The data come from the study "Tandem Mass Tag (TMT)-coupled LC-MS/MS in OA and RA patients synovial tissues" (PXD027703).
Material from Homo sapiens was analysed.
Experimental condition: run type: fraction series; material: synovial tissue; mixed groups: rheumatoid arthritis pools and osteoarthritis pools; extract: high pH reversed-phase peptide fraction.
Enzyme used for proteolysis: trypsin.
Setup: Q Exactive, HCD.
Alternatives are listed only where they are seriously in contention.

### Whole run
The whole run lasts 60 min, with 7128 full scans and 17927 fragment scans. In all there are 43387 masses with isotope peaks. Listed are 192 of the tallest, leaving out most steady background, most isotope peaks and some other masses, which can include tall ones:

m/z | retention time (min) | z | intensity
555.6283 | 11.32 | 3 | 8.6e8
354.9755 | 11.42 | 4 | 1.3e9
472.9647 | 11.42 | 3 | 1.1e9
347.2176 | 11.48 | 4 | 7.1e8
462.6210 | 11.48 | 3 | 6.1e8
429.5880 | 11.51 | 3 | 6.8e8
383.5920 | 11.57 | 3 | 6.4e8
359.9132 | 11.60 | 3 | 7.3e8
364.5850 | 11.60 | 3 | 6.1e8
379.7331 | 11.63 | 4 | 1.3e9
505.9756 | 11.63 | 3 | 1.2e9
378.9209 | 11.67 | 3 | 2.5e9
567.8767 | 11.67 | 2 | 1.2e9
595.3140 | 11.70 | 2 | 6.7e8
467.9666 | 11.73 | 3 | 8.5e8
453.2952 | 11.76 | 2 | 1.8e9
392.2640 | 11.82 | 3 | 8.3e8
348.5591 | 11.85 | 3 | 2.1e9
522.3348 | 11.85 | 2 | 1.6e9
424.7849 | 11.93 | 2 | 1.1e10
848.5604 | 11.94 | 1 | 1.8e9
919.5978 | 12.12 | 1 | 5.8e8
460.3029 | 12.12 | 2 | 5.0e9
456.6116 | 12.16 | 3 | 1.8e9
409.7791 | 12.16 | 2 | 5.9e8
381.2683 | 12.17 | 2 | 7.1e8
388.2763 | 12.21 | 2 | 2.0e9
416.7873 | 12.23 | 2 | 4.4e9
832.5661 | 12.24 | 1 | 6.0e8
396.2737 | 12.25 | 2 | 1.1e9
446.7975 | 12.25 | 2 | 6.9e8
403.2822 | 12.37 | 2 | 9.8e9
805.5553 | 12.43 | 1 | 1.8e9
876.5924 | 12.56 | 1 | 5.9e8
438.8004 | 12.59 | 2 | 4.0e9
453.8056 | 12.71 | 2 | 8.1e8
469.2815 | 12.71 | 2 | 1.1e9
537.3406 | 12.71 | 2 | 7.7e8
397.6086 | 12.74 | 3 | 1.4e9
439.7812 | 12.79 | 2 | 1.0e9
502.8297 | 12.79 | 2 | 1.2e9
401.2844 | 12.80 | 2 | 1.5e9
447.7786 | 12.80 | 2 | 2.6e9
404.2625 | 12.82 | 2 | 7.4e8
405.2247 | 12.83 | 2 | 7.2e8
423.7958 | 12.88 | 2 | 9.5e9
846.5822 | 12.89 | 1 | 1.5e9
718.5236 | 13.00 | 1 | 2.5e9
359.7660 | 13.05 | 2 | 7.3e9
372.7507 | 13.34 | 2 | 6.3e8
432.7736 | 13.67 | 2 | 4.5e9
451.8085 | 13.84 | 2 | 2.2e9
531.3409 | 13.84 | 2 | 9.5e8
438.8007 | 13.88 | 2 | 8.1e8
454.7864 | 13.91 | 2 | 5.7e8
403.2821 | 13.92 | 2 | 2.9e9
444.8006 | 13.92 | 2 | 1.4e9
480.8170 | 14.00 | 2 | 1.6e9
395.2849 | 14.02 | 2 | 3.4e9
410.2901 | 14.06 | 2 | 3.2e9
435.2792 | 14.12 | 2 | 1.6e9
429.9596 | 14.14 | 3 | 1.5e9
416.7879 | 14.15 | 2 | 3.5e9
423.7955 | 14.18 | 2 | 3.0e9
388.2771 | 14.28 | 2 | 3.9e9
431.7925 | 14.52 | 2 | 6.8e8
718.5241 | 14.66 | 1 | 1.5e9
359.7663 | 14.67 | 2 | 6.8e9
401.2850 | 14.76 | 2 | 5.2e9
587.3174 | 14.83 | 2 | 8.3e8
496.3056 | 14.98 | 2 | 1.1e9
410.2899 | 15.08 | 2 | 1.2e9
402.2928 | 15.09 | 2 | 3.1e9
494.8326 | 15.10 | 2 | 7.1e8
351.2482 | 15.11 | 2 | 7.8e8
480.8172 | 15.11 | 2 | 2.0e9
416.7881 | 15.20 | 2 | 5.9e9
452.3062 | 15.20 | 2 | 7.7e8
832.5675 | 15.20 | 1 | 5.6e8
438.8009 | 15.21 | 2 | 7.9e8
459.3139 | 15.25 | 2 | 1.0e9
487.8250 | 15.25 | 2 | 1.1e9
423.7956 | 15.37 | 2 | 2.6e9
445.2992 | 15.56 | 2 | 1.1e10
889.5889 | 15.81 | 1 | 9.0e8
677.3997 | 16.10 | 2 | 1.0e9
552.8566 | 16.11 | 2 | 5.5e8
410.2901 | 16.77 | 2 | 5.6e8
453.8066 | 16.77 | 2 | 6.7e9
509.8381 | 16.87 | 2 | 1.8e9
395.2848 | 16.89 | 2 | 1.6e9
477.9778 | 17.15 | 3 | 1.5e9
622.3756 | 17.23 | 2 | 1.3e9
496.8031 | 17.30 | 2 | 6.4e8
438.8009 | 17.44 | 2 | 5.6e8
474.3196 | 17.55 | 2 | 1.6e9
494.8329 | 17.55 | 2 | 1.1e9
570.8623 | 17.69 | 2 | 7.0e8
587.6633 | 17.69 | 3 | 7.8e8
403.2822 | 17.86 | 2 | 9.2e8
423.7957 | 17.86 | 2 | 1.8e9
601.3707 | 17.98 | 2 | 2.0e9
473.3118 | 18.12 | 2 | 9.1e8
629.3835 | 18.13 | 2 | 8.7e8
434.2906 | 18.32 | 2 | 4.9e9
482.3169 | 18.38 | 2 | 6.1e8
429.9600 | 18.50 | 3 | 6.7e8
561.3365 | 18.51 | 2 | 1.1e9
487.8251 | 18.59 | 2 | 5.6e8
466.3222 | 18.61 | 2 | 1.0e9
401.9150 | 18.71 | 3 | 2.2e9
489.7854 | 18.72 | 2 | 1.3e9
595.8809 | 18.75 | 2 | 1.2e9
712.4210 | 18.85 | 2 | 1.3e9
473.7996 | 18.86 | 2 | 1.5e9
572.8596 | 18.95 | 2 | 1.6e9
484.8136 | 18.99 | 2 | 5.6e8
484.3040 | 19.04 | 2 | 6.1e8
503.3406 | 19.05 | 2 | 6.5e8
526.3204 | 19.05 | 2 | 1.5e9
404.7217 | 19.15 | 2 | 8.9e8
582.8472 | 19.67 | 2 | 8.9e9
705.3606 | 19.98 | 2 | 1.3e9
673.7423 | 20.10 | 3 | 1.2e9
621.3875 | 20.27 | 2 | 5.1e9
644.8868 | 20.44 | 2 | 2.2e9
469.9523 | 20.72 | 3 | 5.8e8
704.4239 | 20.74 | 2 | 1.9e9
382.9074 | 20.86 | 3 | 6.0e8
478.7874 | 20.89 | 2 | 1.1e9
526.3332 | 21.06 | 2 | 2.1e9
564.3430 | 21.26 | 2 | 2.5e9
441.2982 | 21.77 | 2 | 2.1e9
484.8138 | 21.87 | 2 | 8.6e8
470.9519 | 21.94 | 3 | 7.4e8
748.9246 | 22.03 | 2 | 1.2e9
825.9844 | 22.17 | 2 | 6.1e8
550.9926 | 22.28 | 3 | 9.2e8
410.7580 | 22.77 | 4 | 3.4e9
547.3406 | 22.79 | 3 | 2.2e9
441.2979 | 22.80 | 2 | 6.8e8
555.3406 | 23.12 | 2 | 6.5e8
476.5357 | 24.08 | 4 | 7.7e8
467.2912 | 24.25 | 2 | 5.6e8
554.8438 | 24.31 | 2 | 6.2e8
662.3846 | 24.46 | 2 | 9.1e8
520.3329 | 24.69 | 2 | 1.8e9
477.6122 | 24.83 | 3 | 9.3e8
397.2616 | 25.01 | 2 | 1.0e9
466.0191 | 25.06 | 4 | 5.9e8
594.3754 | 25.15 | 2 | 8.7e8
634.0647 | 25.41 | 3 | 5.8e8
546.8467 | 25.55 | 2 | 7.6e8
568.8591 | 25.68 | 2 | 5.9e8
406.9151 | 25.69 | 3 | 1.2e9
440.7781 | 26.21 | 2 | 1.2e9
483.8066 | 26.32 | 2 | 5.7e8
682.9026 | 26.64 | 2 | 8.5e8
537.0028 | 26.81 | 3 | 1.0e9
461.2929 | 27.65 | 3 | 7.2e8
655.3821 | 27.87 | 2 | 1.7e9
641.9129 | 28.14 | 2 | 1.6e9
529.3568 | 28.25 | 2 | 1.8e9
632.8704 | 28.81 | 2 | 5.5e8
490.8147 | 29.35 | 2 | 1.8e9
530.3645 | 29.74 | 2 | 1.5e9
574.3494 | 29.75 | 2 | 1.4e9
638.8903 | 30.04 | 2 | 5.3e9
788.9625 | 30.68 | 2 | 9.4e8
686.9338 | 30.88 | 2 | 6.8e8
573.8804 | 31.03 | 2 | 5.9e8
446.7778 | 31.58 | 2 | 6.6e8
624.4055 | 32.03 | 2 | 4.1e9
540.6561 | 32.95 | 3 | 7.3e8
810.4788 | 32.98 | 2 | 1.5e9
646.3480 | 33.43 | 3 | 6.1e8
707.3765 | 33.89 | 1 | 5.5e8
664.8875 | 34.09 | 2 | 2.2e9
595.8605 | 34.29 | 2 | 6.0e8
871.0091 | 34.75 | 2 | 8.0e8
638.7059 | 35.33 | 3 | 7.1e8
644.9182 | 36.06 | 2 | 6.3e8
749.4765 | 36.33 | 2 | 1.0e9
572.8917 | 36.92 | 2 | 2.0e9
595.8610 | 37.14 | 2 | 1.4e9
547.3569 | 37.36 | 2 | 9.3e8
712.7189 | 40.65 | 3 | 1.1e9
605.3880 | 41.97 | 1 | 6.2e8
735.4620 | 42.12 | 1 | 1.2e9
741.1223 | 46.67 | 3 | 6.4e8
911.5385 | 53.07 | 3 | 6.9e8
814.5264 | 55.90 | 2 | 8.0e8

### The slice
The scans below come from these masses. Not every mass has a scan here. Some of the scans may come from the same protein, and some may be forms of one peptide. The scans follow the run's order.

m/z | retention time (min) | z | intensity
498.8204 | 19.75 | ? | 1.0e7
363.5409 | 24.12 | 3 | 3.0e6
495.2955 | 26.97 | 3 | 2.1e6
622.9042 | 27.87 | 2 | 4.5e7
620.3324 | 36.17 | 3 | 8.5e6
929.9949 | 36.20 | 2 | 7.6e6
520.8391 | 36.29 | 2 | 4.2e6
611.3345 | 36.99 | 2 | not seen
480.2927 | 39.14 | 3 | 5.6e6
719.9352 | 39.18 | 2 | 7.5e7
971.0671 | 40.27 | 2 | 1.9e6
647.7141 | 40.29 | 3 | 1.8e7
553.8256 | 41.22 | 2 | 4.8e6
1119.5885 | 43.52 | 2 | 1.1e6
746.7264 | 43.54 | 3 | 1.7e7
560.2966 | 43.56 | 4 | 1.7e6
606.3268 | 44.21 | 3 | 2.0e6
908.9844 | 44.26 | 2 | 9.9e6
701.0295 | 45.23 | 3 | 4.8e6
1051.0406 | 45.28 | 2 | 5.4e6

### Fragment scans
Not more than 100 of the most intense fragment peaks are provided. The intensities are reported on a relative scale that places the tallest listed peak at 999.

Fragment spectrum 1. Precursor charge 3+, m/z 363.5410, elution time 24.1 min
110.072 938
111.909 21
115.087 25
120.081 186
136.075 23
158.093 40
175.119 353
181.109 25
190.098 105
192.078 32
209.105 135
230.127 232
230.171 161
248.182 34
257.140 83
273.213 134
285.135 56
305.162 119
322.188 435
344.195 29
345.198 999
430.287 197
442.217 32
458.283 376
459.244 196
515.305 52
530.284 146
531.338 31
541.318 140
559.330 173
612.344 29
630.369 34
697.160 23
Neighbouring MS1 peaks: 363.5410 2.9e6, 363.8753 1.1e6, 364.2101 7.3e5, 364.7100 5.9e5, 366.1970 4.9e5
Assignment: (tmt)-DLTAHFR
Confidence: 99%
Source protein: Caspase-7 (CASP7, P55210)
Fragment matches: {"immonium H": 110.072, "immonium F": 120.081, "y1-NH3": 158.093, "y1": 175.119, "internal-AH-CO": 181.109, "internal-AH": 209.105, "y3^2": 230.127, "intact tag": 230.171, "internal-HF-CO": 257.140, "internal-HF": 285.135, "y2-NH3": 305.162, "y2": 322.188, "b1": 345.198, "a2": 430.287, "y3-NH3": 442.217, "b2": 458.283, "y3": 459.244, "y4": 530.284, "a3": 531.338, "b3-H2O": 541.318, "b3": 559.330, "b4": 630.369}

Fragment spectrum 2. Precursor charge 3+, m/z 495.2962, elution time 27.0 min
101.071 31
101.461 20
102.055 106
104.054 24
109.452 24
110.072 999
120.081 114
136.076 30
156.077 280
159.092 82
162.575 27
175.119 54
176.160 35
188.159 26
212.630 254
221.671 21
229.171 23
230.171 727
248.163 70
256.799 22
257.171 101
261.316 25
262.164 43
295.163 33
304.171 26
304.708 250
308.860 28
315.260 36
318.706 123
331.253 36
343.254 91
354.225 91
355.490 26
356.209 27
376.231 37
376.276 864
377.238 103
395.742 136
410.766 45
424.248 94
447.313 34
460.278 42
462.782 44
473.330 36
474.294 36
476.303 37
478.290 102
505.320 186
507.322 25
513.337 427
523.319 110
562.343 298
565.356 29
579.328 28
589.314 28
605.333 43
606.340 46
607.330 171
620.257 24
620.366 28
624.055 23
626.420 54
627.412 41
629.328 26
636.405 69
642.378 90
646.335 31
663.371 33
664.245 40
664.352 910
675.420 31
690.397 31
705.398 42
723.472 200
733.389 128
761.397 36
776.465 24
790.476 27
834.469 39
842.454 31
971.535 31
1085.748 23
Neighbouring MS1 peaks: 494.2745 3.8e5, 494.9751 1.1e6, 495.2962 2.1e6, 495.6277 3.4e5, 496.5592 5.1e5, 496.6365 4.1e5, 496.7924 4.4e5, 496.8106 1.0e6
Assignment: (tmt)-FTEGPPLHK(tmt)
Confidence: 99%
Source protein: Matrix metalloproteinase-9 (MMP9, P14780)
Fragment matches: {"immonium E": 102.055, "immonium H": 110.072, "immonium F": 120.081, "intact tag": 230.171, "y2^2": 257.171, "y1": 376.276, "b1": 377.238, "y5^2": 410.766, "b2-H2O": 460.278, "b2": 478.290, "y2": 513.337, "b3-H2O": 589.314, "b3": 607.330, "y3": 626.420, "b4-H2O": 646.335, "b4": 664.352, "y4": 723.472, "b5": 761.397, "b7": 971.535}

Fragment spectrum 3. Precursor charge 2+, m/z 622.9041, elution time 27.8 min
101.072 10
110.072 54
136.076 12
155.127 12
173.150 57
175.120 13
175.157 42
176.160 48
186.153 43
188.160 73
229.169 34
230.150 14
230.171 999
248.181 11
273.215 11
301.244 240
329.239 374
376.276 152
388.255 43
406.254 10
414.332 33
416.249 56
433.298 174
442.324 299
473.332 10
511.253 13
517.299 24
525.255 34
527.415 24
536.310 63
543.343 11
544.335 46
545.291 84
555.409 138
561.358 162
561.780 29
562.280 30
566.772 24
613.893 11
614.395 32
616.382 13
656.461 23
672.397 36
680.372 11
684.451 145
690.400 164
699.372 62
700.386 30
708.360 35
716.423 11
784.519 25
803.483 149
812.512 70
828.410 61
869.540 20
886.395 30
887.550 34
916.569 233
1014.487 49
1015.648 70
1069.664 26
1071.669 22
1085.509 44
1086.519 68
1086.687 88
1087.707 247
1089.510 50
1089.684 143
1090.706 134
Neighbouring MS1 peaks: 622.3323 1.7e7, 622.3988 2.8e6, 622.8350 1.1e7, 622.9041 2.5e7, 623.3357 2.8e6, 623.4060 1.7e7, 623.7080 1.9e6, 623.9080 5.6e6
Assignment: (tmt)-VLLEQGK(tmt)
Confidence: 99%
Source protein: Citrate synthase, mitochondrial (CS, O75390)
Fragment matches: {"immonium Q": 101.072, "intact tag": 230.171, "a1": 301.244, "b1": 329.239, "y1": 376.276, "a2": 414.332, "y2": 433.298, "b2": 442.324, "a3": 527.415, "y3-H2O": 543.343, "y3-NH3": 544.335, "b3": 555.409, "y3": 561.358, "precursor-H2O^2": 613.893, "precursor-NH3^2": 614.395, "b4": 684.451, "y4": 690.400, "a5": 784.519, "y5": 803.483, "b5": 812.512, "b6": 869.540, "y6": 916.569}

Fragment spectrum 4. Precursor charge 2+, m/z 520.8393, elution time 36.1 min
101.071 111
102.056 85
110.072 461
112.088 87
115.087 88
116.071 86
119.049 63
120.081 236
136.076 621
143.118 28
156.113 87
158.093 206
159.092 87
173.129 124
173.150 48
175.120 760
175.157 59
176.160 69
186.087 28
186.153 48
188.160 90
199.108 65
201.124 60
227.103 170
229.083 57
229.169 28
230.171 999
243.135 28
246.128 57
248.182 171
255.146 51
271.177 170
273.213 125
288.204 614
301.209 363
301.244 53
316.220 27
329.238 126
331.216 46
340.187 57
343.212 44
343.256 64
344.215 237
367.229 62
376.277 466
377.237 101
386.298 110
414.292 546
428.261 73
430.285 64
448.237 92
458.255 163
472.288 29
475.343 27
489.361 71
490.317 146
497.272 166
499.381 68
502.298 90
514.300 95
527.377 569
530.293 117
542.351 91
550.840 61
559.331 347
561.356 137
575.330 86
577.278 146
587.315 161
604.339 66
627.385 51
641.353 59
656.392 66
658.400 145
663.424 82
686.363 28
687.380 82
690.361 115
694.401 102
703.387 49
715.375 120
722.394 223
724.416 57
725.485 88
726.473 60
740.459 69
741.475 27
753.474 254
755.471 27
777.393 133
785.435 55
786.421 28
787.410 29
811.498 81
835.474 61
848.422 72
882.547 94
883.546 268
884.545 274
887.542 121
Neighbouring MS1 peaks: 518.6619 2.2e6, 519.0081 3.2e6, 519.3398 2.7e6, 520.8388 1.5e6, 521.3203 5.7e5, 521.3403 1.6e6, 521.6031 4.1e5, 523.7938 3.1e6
Assignment: (tmt)-ALLPELR
Confidence: 45%
Could also be: (tmt)-AIIPELR 45%
I/L variants: identical fragment masses.
Source protein: DnaJ homolog subfamily C member 10 (DNAJC10, Q8IXB1) (or a close relative)
Fragment matches (first sequence): {"immonium E": 102.056, "immonium R-NH3": 112.088, "y1-NH3": 158.093, "y1": 175.120, "intact tag": 230.171, "y2-NH3": 271.177, "a1": 273.213, "y2": 288.204, "b1": 301.209, "internal-LPE": 340.187, "a2": 386.298, "b2": 414.292, "y4-NH3": 497.272, "a3": 499.381, "y4": 514.300, "b3": 527.377, "y5": 627.385, "b5": 753.474}

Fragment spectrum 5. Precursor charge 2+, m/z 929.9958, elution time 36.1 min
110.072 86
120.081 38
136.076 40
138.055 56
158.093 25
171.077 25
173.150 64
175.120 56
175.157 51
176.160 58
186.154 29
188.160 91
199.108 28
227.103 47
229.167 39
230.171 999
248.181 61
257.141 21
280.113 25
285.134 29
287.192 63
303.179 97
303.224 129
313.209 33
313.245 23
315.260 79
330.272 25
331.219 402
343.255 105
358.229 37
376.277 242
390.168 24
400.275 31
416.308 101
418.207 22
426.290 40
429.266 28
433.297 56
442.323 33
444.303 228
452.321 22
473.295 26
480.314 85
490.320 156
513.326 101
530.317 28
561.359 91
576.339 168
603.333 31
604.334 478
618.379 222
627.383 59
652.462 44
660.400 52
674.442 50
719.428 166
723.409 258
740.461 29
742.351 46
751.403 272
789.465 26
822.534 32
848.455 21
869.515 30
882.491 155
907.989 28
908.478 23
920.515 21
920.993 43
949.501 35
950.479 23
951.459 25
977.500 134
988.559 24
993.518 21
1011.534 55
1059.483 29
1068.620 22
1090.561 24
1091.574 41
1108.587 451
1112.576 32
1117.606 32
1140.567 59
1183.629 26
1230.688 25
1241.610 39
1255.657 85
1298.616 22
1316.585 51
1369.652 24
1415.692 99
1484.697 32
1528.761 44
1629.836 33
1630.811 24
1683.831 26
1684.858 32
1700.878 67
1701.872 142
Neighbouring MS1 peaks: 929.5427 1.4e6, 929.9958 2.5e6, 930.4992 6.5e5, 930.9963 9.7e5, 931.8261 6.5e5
Assignment: (tmt)-TIC(cam)FPEYTGANK(tmt)
Confidence: 99%
Source protein: Guanine nucleotide-binding protein G(i) subunit alpha-2 (GNAI2, P04899)
Fragment matches: {"immonium F": 120.081, "immonium Y": 136.076, "internal-PE-CO": 199.108, "internal-PE": 227.103, "intact tag": 230.171, "a1": 303.224, "b1": 331.219, "y1": 376.277, "internal-PEY": 390.168, "a2": 416.308, "b2-H2O": 426.290, "b2": 444.303, "y2-NH3": 473.295, "y2": 490.320, "y3": 561.359, "a3": 576.339, "b3": 604.334, "y4": 618.379, "y5": 719.428, "a4": 723.409, "b4": 751.403, "b5": 848.455, "y6": 882.491, "precursor-H2O^2": 920.993, "a6": 949.501, "b6": 977.500, "y7-H2O": 993.518, "y7": 1011.534, "y8": 1108.587, "a7": 1112.576, "b7": 1140.567, "b8": 1241.610, "y9": 1255.657, "y10": 1415.692, "y11": 1528.761}

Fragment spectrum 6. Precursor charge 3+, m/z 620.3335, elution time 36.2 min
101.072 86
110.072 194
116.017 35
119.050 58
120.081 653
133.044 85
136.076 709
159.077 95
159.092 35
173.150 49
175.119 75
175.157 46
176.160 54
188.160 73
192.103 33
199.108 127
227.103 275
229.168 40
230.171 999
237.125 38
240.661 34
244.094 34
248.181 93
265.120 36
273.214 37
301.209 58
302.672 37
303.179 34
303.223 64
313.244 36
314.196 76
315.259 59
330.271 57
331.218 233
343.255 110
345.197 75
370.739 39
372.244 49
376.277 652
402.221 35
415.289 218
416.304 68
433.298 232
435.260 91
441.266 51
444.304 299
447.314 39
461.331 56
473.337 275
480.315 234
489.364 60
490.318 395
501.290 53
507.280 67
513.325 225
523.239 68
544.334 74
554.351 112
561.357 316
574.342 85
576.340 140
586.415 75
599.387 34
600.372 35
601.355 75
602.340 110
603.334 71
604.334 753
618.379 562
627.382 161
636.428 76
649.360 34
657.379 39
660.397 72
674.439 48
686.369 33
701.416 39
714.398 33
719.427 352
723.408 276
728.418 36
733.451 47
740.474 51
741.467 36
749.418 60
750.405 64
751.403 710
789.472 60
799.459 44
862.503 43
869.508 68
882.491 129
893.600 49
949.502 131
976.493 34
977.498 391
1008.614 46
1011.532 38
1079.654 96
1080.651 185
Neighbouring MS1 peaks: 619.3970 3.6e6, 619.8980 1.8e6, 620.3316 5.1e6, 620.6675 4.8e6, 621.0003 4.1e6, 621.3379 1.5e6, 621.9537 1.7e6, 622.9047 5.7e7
Same neutral mass as scan 5, at another charge and at about the same time. Recurring here: that scan's b6, y1, y2, y3, y4, y5, y6 and y7.
Assignment: (tmt)-TIC(cam)FPEYTGANK(tmt)
Confidence: 99%
Source protein: Guanine nucleotide-binding protein G(i) subunit alpha-2 (GNAI2, P04899)
Fragment matches: {"immonium F": 120.081, "immonium C(cam)": 133.044, "immonium Y": 136.076, "internal-TG": 159.077, "internal-PE-CO": 199.108, "internal-PE": 227.103, "intact tag": 230.171, "internal-YT-CO": 237.125, "internal-YT": 265.120, "a1": 303.223, "b1": 331.218, "y1": 376.277, "a2": 416.304, "b2": 444.304, "y2": 490.318, "y3-NH3": 544.334, "y3": 561.357, "a3": 576.340, "y4-H2O": 600.372, "y4-NH3": 601.355, "b3": 604.334, "y4": 618.379, "y5-H2O": 701.416, "y5": 719.427, "a4": 723.408, "b4": 751.403, "y6": 882.491, "a6": 949.502, "b6": 977.498, "y7": 1011.532}

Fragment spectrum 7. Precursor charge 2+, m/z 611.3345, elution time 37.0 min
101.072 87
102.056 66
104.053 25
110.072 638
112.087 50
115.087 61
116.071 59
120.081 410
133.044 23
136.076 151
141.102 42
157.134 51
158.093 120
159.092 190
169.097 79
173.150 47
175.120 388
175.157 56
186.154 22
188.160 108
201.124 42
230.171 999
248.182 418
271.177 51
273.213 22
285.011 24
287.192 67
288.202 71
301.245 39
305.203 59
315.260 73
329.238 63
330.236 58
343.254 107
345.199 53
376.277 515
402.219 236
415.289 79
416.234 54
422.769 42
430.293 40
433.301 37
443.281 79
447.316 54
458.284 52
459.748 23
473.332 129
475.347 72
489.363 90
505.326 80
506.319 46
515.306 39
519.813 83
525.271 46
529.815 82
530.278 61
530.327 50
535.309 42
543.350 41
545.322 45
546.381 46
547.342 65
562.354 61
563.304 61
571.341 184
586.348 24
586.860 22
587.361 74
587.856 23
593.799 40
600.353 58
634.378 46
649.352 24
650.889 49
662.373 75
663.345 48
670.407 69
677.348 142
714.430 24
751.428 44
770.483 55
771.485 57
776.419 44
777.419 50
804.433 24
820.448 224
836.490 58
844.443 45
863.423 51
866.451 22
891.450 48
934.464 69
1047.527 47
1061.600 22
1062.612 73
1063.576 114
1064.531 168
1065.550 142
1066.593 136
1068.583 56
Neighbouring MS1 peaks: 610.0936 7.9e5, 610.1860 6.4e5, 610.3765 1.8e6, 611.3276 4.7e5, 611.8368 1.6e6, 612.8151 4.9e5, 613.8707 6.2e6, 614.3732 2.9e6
Assignment: (tmt)-GNEFWAIR
Confidence: 95%
Source protein: Stromelysin-2 (MMP10, P09238)
Fragment matches: {"immonium E": 102.056, "immonium R-NH3": 112.087, "immonium F": 120.081, "y1-NH3": 158.093, "immonium W": 159.092, "y1": 175.120, "intact tag": 230.171, "y2-NH3": 271.177, "b1": 287.192, "y2": 288.202, "y6-H2O^2": 402.219, "b3": 530.278, "y4": 545.322, "a4": 649.352, "b4": 677.348, "b5": 863.423, "b6": 934.464}

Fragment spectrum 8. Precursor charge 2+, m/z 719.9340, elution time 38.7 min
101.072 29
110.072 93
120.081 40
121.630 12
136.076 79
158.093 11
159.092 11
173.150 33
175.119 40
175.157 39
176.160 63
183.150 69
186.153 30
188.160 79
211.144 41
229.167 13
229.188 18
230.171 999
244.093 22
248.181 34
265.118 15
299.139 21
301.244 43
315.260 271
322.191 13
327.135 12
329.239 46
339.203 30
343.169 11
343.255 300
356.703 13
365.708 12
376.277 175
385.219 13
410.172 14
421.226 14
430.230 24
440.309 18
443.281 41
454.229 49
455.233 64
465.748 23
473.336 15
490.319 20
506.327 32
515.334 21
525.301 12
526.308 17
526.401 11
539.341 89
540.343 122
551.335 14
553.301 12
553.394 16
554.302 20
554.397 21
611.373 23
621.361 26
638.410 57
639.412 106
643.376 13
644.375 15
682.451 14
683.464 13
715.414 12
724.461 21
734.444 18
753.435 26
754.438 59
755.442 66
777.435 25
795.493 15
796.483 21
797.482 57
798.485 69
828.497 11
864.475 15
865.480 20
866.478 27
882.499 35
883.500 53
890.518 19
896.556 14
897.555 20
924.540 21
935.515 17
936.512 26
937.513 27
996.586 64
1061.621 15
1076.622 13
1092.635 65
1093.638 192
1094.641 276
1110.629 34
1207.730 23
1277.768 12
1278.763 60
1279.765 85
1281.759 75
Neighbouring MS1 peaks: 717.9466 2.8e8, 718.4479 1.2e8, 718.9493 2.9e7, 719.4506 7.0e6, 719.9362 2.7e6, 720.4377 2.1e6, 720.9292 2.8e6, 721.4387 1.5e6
Assignment: (tmt)-VNPALAELNLR
Confidence: 90%
Source protein: Ribonuclease inhibitor (RNH1, P13489)
Fragment matches: {"y1-NH3": 158.093, "y1": 175.119, "intact tag": 230.171, "a1": 301.244, "b1": 329.239, "y3-NH3": 385.219, "b2": 443.281, "y4": 515.334, "b3": 540.343, "b4": 611.373, "y5": 644.375, "y6": 715.414, "b5": 724.461, "b6": 795.493, "y7": 828.497, "y8-NH3": 882.499, "b7": 924.540, "y9": 996.586, "y10": 1110.629}

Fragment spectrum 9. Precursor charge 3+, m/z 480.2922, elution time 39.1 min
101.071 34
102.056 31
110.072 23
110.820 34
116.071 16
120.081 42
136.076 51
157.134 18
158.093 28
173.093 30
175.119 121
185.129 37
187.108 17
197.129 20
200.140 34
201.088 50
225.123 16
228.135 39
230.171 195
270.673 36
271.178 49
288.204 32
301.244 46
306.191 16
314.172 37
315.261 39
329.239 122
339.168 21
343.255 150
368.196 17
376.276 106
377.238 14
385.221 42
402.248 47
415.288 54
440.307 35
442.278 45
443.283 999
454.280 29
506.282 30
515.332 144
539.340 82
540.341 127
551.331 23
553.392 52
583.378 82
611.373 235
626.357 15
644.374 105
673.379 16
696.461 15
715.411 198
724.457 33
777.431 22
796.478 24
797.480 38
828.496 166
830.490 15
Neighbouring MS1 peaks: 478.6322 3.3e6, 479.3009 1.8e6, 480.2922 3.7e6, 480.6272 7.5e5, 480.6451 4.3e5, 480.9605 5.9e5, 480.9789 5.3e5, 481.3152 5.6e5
The same neutral mass as scan 8, at another charge and at about the same time. The peaks in common include scan 8's b3, b4, b5, y1, y4, y5, y6 and y7.
Assignment: (tmt)-VNPALAELNLR
Confidence: 99%
Source protein: Ribonuclease inhibitor (RNH1, P13489)
Fragment matches: {"immonium E": 102.056, "internal-AL-CO": 157.134, "y1-NH3": 158.093, "internal-AE-CO": 173.093, "y1": 175.119, "internal-AL": 185.129, "internal-LN-CO": 200.140, "internal-AE": 201.088, "internal-LN": 228.135, "intact tag": 230.171, "y2-NH3": 271.178, "y2": 288.204, "a1": 301.244, "internal-LAE": 314.172, "b1": 329.239, "y3-NH3": 385.221, "y3": 402.248, "a2": 415.288, "b2": 443.283, "y4": 515.332, "b3": 540.341, "a4": 583.378, "b4": 611.373, "y5": 644.374, "a5": 696.461, "y6": 715.411, "b5": 724.457, "y7": 828.496}

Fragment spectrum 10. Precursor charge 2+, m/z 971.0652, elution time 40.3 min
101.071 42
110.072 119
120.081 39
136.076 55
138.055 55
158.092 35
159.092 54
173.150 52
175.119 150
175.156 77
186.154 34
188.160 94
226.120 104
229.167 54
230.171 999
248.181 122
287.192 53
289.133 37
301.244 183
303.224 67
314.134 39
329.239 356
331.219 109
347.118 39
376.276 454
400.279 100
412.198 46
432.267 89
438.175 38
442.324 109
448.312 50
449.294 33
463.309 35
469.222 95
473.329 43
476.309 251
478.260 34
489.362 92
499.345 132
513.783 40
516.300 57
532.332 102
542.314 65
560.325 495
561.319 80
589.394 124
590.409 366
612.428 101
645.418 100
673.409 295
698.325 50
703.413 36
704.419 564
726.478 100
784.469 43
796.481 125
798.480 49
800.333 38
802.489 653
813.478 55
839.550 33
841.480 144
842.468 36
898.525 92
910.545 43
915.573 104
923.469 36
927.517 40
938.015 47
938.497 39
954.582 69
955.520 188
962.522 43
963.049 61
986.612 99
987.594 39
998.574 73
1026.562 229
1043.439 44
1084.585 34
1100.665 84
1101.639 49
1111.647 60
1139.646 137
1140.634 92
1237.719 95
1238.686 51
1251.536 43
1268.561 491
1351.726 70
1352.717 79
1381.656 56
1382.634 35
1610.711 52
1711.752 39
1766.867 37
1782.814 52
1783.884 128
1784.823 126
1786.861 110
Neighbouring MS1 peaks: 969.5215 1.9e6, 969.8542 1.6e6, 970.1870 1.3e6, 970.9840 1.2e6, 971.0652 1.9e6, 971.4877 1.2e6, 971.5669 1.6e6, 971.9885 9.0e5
Assignment: (tmt)-VFLDHNALPDTLK(tmt)
Confidence: 99%
Source protein: Integrin beta-2 (ITGB2, P05107)
Fragment matches: {"immonium H": 110.072, "immonium F": 120.081, "intact tag": 230.171, "a1": 301.244, "internal-PDT": 314.134, "b1": 329.239, "y1": 376.276, "internal-DHNA": 438.175, "a2": 448.312, "b2": 476.309, "b6^2": 478.260, "y2": 489.362, "b7^2": 513.783, "y8-NH3^2": 542.314, "b8-H2O^2": 561.319, "b3": 589.394, "y3": 590.409, "b4": 704.419, "y5": 802.489, "b5": 841.480, "y6": 915.573, "b6-NH3": 938.497, "b6": 955.520, "y7": 986.612, "b7": 1026.562, "a8": 1111.647, "b8": 1139.646, "y9": 1237.719, "b10": 1351.726, "b10 M+1": 1352.717}

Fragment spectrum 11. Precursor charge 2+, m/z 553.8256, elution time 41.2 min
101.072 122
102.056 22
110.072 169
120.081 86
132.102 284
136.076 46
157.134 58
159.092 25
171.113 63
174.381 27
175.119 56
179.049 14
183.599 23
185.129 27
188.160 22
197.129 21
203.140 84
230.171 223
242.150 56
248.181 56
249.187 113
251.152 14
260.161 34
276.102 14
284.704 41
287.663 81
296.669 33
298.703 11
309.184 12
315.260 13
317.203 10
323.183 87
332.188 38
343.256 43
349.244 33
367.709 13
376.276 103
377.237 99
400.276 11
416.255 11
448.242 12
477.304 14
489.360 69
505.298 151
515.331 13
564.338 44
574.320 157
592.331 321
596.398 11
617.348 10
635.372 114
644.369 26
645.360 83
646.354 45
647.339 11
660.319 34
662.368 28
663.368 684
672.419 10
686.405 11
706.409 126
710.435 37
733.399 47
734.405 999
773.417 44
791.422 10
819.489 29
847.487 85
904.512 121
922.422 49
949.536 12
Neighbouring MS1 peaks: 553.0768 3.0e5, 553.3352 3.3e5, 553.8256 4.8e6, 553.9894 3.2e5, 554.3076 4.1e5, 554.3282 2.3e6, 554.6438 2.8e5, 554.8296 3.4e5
Assignment: (tmt)-FQSAAIGAL
Confidence: 99%
Source protein: Histone H3.3 (H3-3A, P84243) (or a close relative)
Fragment matches: {"immonium Q": 101.072, "immonium F": 120.081, "y1": 132.102, "internal-IG": 171.113, "y2-H2O": 185.129, "y2": 203.140, "intact tag": 230.171, "y3-H2O": 242.150, "y3": 260.161, "a1": 349.244, "b1": 377.237, "a2": 477.304, "b2": 505.298, "a3": 564.338, "b3-H2O": 574.320, "b3": 592.331, "a4": 635.372, "b4-H2O": 645.360, "b4": 663.368, "a5": 706.409, "b5": 734.405, "b6": 847.487, "b7": 904.512}

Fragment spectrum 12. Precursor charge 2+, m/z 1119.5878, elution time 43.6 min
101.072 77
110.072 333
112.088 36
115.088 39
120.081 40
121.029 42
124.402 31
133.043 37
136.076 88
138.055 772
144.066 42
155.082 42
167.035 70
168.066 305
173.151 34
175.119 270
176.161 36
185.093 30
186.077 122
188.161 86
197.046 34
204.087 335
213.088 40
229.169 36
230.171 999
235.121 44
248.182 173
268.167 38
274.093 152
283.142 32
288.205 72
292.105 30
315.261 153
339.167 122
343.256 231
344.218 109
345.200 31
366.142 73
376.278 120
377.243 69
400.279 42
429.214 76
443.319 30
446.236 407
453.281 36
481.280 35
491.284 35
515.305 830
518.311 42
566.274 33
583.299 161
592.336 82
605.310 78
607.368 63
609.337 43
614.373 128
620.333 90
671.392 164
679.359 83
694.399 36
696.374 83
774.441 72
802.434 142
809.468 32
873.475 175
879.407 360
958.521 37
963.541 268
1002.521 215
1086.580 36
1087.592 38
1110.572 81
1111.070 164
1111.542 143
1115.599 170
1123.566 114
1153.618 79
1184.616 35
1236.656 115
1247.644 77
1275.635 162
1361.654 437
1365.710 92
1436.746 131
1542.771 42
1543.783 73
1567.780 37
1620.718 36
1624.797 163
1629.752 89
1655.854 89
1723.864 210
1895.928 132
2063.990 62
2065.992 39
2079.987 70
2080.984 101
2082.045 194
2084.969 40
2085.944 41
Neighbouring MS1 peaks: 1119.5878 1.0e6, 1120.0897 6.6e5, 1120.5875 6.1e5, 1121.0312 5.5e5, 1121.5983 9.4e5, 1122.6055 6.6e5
Assignment: (tmt)-LGDVGMAELC(cam)PGLLHPSSR
Confidence: 99%
Source protein: Ribonuclease inhibitor (RNH1, P13489)
Fragment matches: {"immonium H": 110.072, "immonium R-NH3": 112.088, "immonium C(cam)": 133.043, "internal-PG": 155.082, "y1": 175.119, "internal-PS": 185.093, "intact tag": 230.171, "internal-HP": 235.121, "internal-PGL": 268.167, "a1": 315.261, "b1": 343.256, "b2": 400.279, "y4-NH3": 429.214, "y4": 446.236, "b3": 515.305, "internal-PGLLH": 518.311, "y5-NH3": 566.274, "y5": 583.299, "b4": 614.373, "b5": 671.392, "y6-NH3": 679.359, "y6": 696.374, "a6": 774.441, "b6": 802.434, "y7": 809.468, "b7": 873.475, "y9": 963.541, "b8": 1002.521, "precursor-H2O^2": 1110.572, "precursor-NH3^2": 1111.070, "b9": 1115.599, "y10": 1123.566, "y11": 1236.656, "a10": 1247.644, "b10": 1275.635, "y12": 1365.710, "y13": 1436.746, "b13": 1542.771, "b13 M+1": 1543.783, "y14": 1567.780, "y15": 1624.797, "b14": 1655.854, "y16": 1723.864, "y18": 1895.928}

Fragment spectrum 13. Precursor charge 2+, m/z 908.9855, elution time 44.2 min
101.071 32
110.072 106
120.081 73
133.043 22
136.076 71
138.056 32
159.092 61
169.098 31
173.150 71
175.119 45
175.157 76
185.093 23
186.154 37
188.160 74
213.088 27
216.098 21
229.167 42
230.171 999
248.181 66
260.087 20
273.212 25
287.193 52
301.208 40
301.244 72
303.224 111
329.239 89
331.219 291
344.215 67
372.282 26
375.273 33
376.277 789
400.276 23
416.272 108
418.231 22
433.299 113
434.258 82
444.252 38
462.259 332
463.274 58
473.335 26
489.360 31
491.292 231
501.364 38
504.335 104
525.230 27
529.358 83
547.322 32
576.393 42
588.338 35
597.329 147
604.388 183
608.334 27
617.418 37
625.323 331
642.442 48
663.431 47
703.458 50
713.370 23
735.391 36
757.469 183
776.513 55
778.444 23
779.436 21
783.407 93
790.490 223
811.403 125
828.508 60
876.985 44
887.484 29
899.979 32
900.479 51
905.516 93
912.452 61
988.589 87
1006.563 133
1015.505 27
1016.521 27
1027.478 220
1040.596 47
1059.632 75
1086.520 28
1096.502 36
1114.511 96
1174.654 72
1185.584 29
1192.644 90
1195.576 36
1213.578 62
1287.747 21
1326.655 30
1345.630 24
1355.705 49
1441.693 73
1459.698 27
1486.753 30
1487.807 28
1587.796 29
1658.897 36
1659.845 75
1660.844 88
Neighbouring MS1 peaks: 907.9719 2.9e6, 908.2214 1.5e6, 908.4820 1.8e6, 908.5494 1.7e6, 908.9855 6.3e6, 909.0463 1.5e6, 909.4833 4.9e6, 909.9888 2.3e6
Assignment: (tmt)-TMYWTDSVLDK(tmt)
Confidence: 99%
Source protein: Nidogen-2 (NID2, Q14112)
Fragment matches: {"immonium Y": 136.076, "immonium W": 159.092, "intact tag": 230.171, "a1": 303.224, "b1": 331.219, "y1": 376.277, "b2-H2O": 444.252, "b2": 462.259, "a3": 597.329, "y3": 604.388, "b3": 625.323, "y4": 703.458, "a4": 783.407, "y5": 790.490, "b4": 811.403, "precursor-H2O^2": 899.979, "precursor-H2O^2 M+1": 900.479, "y6": 905.516, "b5": 912.452, "y7": 1006.563, "b6": 1027.478, "a7": 1086.520, "b7-H2O": 1096.502, "b7": 1114.511, "a8": 1185.584, "y8": 1192.644, "b8-H2O": 1195.576, "b8": 1213.578, "b9": 1326.655, "y9": 1355.705, "b10": 1441.693, "y10": 1486.753}

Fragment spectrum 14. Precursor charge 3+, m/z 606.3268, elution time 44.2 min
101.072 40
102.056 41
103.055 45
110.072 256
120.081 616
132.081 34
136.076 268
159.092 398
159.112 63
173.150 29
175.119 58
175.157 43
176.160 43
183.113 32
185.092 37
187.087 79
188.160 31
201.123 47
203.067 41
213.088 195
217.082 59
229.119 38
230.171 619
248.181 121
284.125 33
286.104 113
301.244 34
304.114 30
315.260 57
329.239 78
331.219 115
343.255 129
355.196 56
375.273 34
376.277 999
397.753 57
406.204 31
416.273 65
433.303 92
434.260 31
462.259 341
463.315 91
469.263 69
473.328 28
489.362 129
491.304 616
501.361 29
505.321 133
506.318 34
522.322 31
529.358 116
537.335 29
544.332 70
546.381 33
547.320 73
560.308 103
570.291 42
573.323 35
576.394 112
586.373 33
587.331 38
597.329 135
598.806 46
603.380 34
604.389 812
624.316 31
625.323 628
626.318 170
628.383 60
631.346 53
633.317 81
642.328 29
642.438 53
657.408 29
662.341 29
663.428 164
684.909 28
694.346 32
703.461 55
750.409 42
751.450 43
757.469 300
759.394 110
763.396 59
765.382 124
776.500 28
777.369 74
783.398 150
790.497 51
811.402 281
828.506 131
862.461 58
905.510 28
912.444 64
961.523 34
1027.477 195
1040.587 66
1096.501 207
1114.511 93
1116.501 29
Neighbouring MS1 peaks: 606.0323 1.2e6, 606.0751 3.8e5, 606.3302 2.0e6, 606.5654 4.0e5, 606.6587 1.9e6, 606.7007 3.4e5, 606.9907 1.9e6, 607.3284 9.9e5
The same neutral mass as scan 13, at another charge and at about the same time. Shared peaks include scan 13's b5, b6, b7, y1, y3, y4, y5 and y6.
Assignment: (tmt)-TMYWTDSVLDK(tmt)
Confidence: 99%
Source protein: Nidogen-2 (NID2, Q14112)
Fragment matches: {"immonium Y": 136.076, "immonium W": 159.092, "internal-LD-CO": 201.123, "internal-DS": 203.067, "internal-TD": 217.082, "internal-LD": 229.119, "intact tag": 230.171, "internal-TDS-H2O": 286.104, "internal-TDS": 304.114, "b1": 331.219, "y1": 376.277, "a2": 434.260, "b2": 462.259, "y2": 491.304, "y3-H2O": 586.373, "a3": 597.329, "y3": 604.389, "b3": 625.323, "y4": 703.461, "y5": 790.497, "b4": 811.402, "y6": 905.510, "b5": 912.444, "b6": 1027.477, "b7-H2O": 1096.501, "b7": 1114.511}

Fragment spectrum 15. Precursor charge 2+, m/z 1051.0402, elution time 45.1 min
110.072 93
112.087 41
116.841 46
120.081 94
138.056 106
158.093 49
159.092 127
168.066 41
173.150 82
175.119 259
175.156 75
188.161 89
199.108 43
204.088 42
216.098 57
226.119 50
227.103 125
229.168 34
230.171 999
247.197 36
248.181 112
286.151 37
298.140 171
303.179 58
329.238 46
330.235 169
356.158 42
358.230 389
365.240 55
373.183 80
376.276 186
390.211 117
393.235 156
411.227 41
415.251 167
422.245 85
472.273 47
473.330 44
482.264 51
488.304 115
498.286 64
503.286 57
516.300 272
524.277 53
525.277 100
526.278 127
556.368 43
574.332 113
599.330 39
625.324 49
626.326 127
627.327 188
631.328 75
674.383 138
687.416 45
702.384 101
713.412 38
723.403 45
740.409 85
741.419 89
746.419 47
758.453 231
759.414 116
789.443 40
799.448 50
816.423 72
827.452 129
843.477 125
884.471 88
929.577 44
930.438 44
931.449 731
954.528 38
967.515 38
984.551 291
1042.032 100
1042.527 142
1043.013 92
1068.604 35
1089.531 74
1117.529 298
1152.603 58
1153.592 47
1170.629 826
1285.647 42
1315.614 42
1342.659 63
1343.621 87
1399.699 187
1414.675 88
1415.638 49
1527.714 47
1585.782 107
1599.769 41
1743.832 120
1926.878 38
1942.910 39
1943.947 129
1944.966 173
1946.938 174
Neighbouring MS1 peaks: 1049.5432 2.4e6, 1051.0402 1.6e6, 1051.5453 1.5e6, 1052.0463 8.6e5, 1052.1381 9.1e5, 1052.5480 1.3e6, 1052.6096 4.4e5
Assignment: (tmt)-QGTWGGDWPEALAISQR
Confidence: 99%
Source protein: IgG receptor FcRn large subunit p51 (FCGRT, P55899)
Fragment matches: {"immonium R-NH3": 112.087, "y1-NH3": 158.093, "immonium W": 159.092, "y1": 175.119, "internal-PE-CO": 199.108, "internal-SQ": 216.098, "internal-PE": 227.103, "intact tag": 230.171, "y2-NH3": 286.151, "internal-PEA": 298.140, "y2": 303.179, "a1": 330.235, "b1": 358.230, "y3-NH3": 373.183, "y3": 390.211, "internal-PEAL": 411.227, "b2": 415.251, "internal-PEALA": 482.264, "a3": 488.304, "b3-H2O": 498.286, "b3": 516.300, "y5": 574.332, "a4": 674.383, "y6": 687.416, "b4": 702.384, "y7-NH3": 741.419, "y7": 758.453, "b6": 816.423, "b7": 931.449, "y9-NH3": 967.515, "y9": 984.551, "precursor-H2O^2": 1042.032, "precursor-NH3^2": 1042.527, "a8": 1089.531, "b8": 1117.529, "y10-NH3": 1153.592, "y10": 1170.629, "y11": 1285.647, "b10": 1343.621, "y13": 1399.699, "b11": 1414.675, "y14": 1585.782, "y16": 1743.832}

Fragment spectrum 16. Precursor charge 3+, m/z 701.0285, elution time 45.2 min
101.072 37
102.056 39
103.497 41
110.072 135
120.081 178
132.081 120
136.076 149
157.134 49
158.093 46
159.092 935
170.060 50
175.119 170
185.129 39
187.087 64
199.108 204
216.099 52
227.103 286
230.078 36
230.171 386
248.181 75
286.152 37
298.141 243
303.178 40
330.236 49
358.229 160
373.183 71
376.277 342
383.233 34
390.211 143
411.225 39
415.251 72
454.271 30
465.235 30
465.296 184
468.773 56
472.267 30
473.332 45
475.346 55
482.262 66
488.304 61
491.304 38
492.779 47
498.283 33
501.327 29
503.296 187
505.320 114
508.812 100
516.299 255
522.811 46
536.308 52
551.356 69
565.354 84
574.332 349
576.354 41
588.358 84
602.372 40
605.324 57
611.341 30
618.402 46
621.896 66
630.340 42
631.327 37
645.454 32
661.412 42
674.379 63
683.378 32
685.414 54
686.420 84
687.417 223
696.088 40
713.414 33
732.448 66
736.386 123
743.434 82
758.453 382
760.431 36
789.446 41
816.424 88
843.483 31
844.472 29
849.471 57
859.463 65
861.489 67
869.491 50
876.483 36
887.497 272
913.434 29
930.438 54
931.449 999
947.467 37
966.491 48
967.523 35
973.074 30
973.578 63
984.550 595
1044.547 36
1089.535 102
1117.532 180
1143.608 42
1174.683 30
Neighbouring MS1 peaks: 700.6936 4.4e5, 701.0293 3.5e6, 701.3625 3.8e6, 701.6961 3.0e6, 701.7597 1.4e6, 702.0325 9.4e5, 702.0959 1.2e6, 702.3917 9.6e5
Same neutral mass as scan 15, at another charge and at about the same time. The peaks in common include that scan's b8, y1, y2, y3, y5, y6, y7 and y9.
Assignment: (tmt)-QGTWGGDWPEALAISQR
Confidence: 99%
Source protein: IgG receptor FcRn large subunit p51 (FCGRT, P55899)
Fragment matches: {"immonium Q": 101.072, "immonium E": 102.056, "internal-AL-CO": 157.134, "y1-NH3": 158.093, "immonium W": 159.092, "y1": 175.119, "internal-AL": 185.129, "internal-PE-CO": 199.108, "internal-SQ": 216.099, "internal-PE": 227.103, "internal-GGD": 230.078, "intact tag": 230.171, "y2-NH3": 286.152, "internal-PEA": 298.141, "y2": 303.178, "a1": 330.236, "b1": 358.229, "y3-NH3": 373.183, "y3": 390.211, "internal-PEAL": 411.225, "b2": 415.251, "internal-PEALA": 482.262, "a3": 488.304, "y9^2": 492.779, "y4": 503.296, "b3": 516.299, "y5": 574.332, "y6": 687.417, "y7": 758.453, "b6": 816.424, "y8-H2O": 869.491, "y8": 887.497, "b7-H2O": 913.434, "b7": 931.449, "y9-NH3": 967.523, "y9": 984.550, "a8": 1089.535, "b8": 1117.532}

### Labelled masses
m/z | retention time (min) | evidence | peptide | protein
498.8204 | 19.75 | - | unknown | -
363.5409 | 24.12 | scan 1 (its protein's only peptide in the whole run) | (tmt)-DLTAHFR | CASP7 (rests on one peptide)
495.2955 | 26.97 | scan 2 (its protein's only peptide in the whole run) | (tmt)-FTEGPPLHK(tmt) | MMP9 (rests on one peptide)
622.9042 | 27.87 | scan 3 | (tmt)-VLLEQGK(tmt) | CS
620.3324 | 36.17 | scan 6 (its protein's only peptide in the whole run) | (tmt)-TIC(cam)FPEYTGANK(tmt) | GNAI2 (rests on one peptide)
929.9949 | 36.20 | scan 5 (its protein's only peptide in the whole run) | (tmt)-TIC(cam)FPEYTGANK(tmt) | GNAI2 (rests on one peptide)
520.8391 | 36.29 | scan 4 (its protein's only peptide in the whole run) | (tmt)-ALLPELR (I or L uncertain) | DNAJC10 (or a close relative) (rests on one peptide)
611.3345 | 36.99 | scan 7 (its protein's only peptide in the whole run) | (tmt)-GNEFWAIR | MMP10 (rests on one peptide)
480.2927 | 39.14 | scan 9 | (tmt)-VNPALAELNLR | RNH1
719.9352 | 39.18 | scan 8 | (tmt)-VNPALAELNLR | RNH1
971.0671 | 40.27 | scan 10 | (tmt)-VFLDHNALPDTLK(tmt) | ITGB2
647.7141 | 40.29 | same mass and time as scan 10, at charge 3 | (tmt)-VFLDHNALPDTLK(tmt) | ITGB2
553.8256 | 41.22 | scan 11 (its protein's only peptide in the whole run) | (tmt)-FQSAAIGAL | H3-3A (or a close relative) (rests on one peptide)
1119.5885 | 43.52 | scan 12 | (tmt)-LGDVGMAELC(cam)PGLLHPSSR | RNH1
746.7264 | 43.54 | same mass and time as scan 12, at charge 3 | (tmt)-LGDVGMAELC(cam)PGLLHPSSR | RNH1
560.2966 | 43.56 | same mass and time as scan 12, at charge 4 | (tmt)-LGDVGMAELC(cam)PGLLHPSSR | RNH1
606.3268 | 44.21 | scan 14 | (tmt)-TMYWTDSVLDK(tmt) | NID2
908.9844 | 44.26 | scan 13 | (tmt)-TMYWTDSVLDK(tmt) | NID2
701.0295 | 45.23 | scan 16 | (tmt)-QGTWGGDWPEALAISQR | FCGRT
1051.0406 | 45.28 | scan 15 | (tmt)-QGTWGGDWPEALAISQR | FCGRT

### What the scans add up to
- Scans 8, 9 and 12: 2 peptides of Ribonuclease inhibitor (RNH1, P13489). These scans cover residues 54-64 and 239-257 of its 461 residues.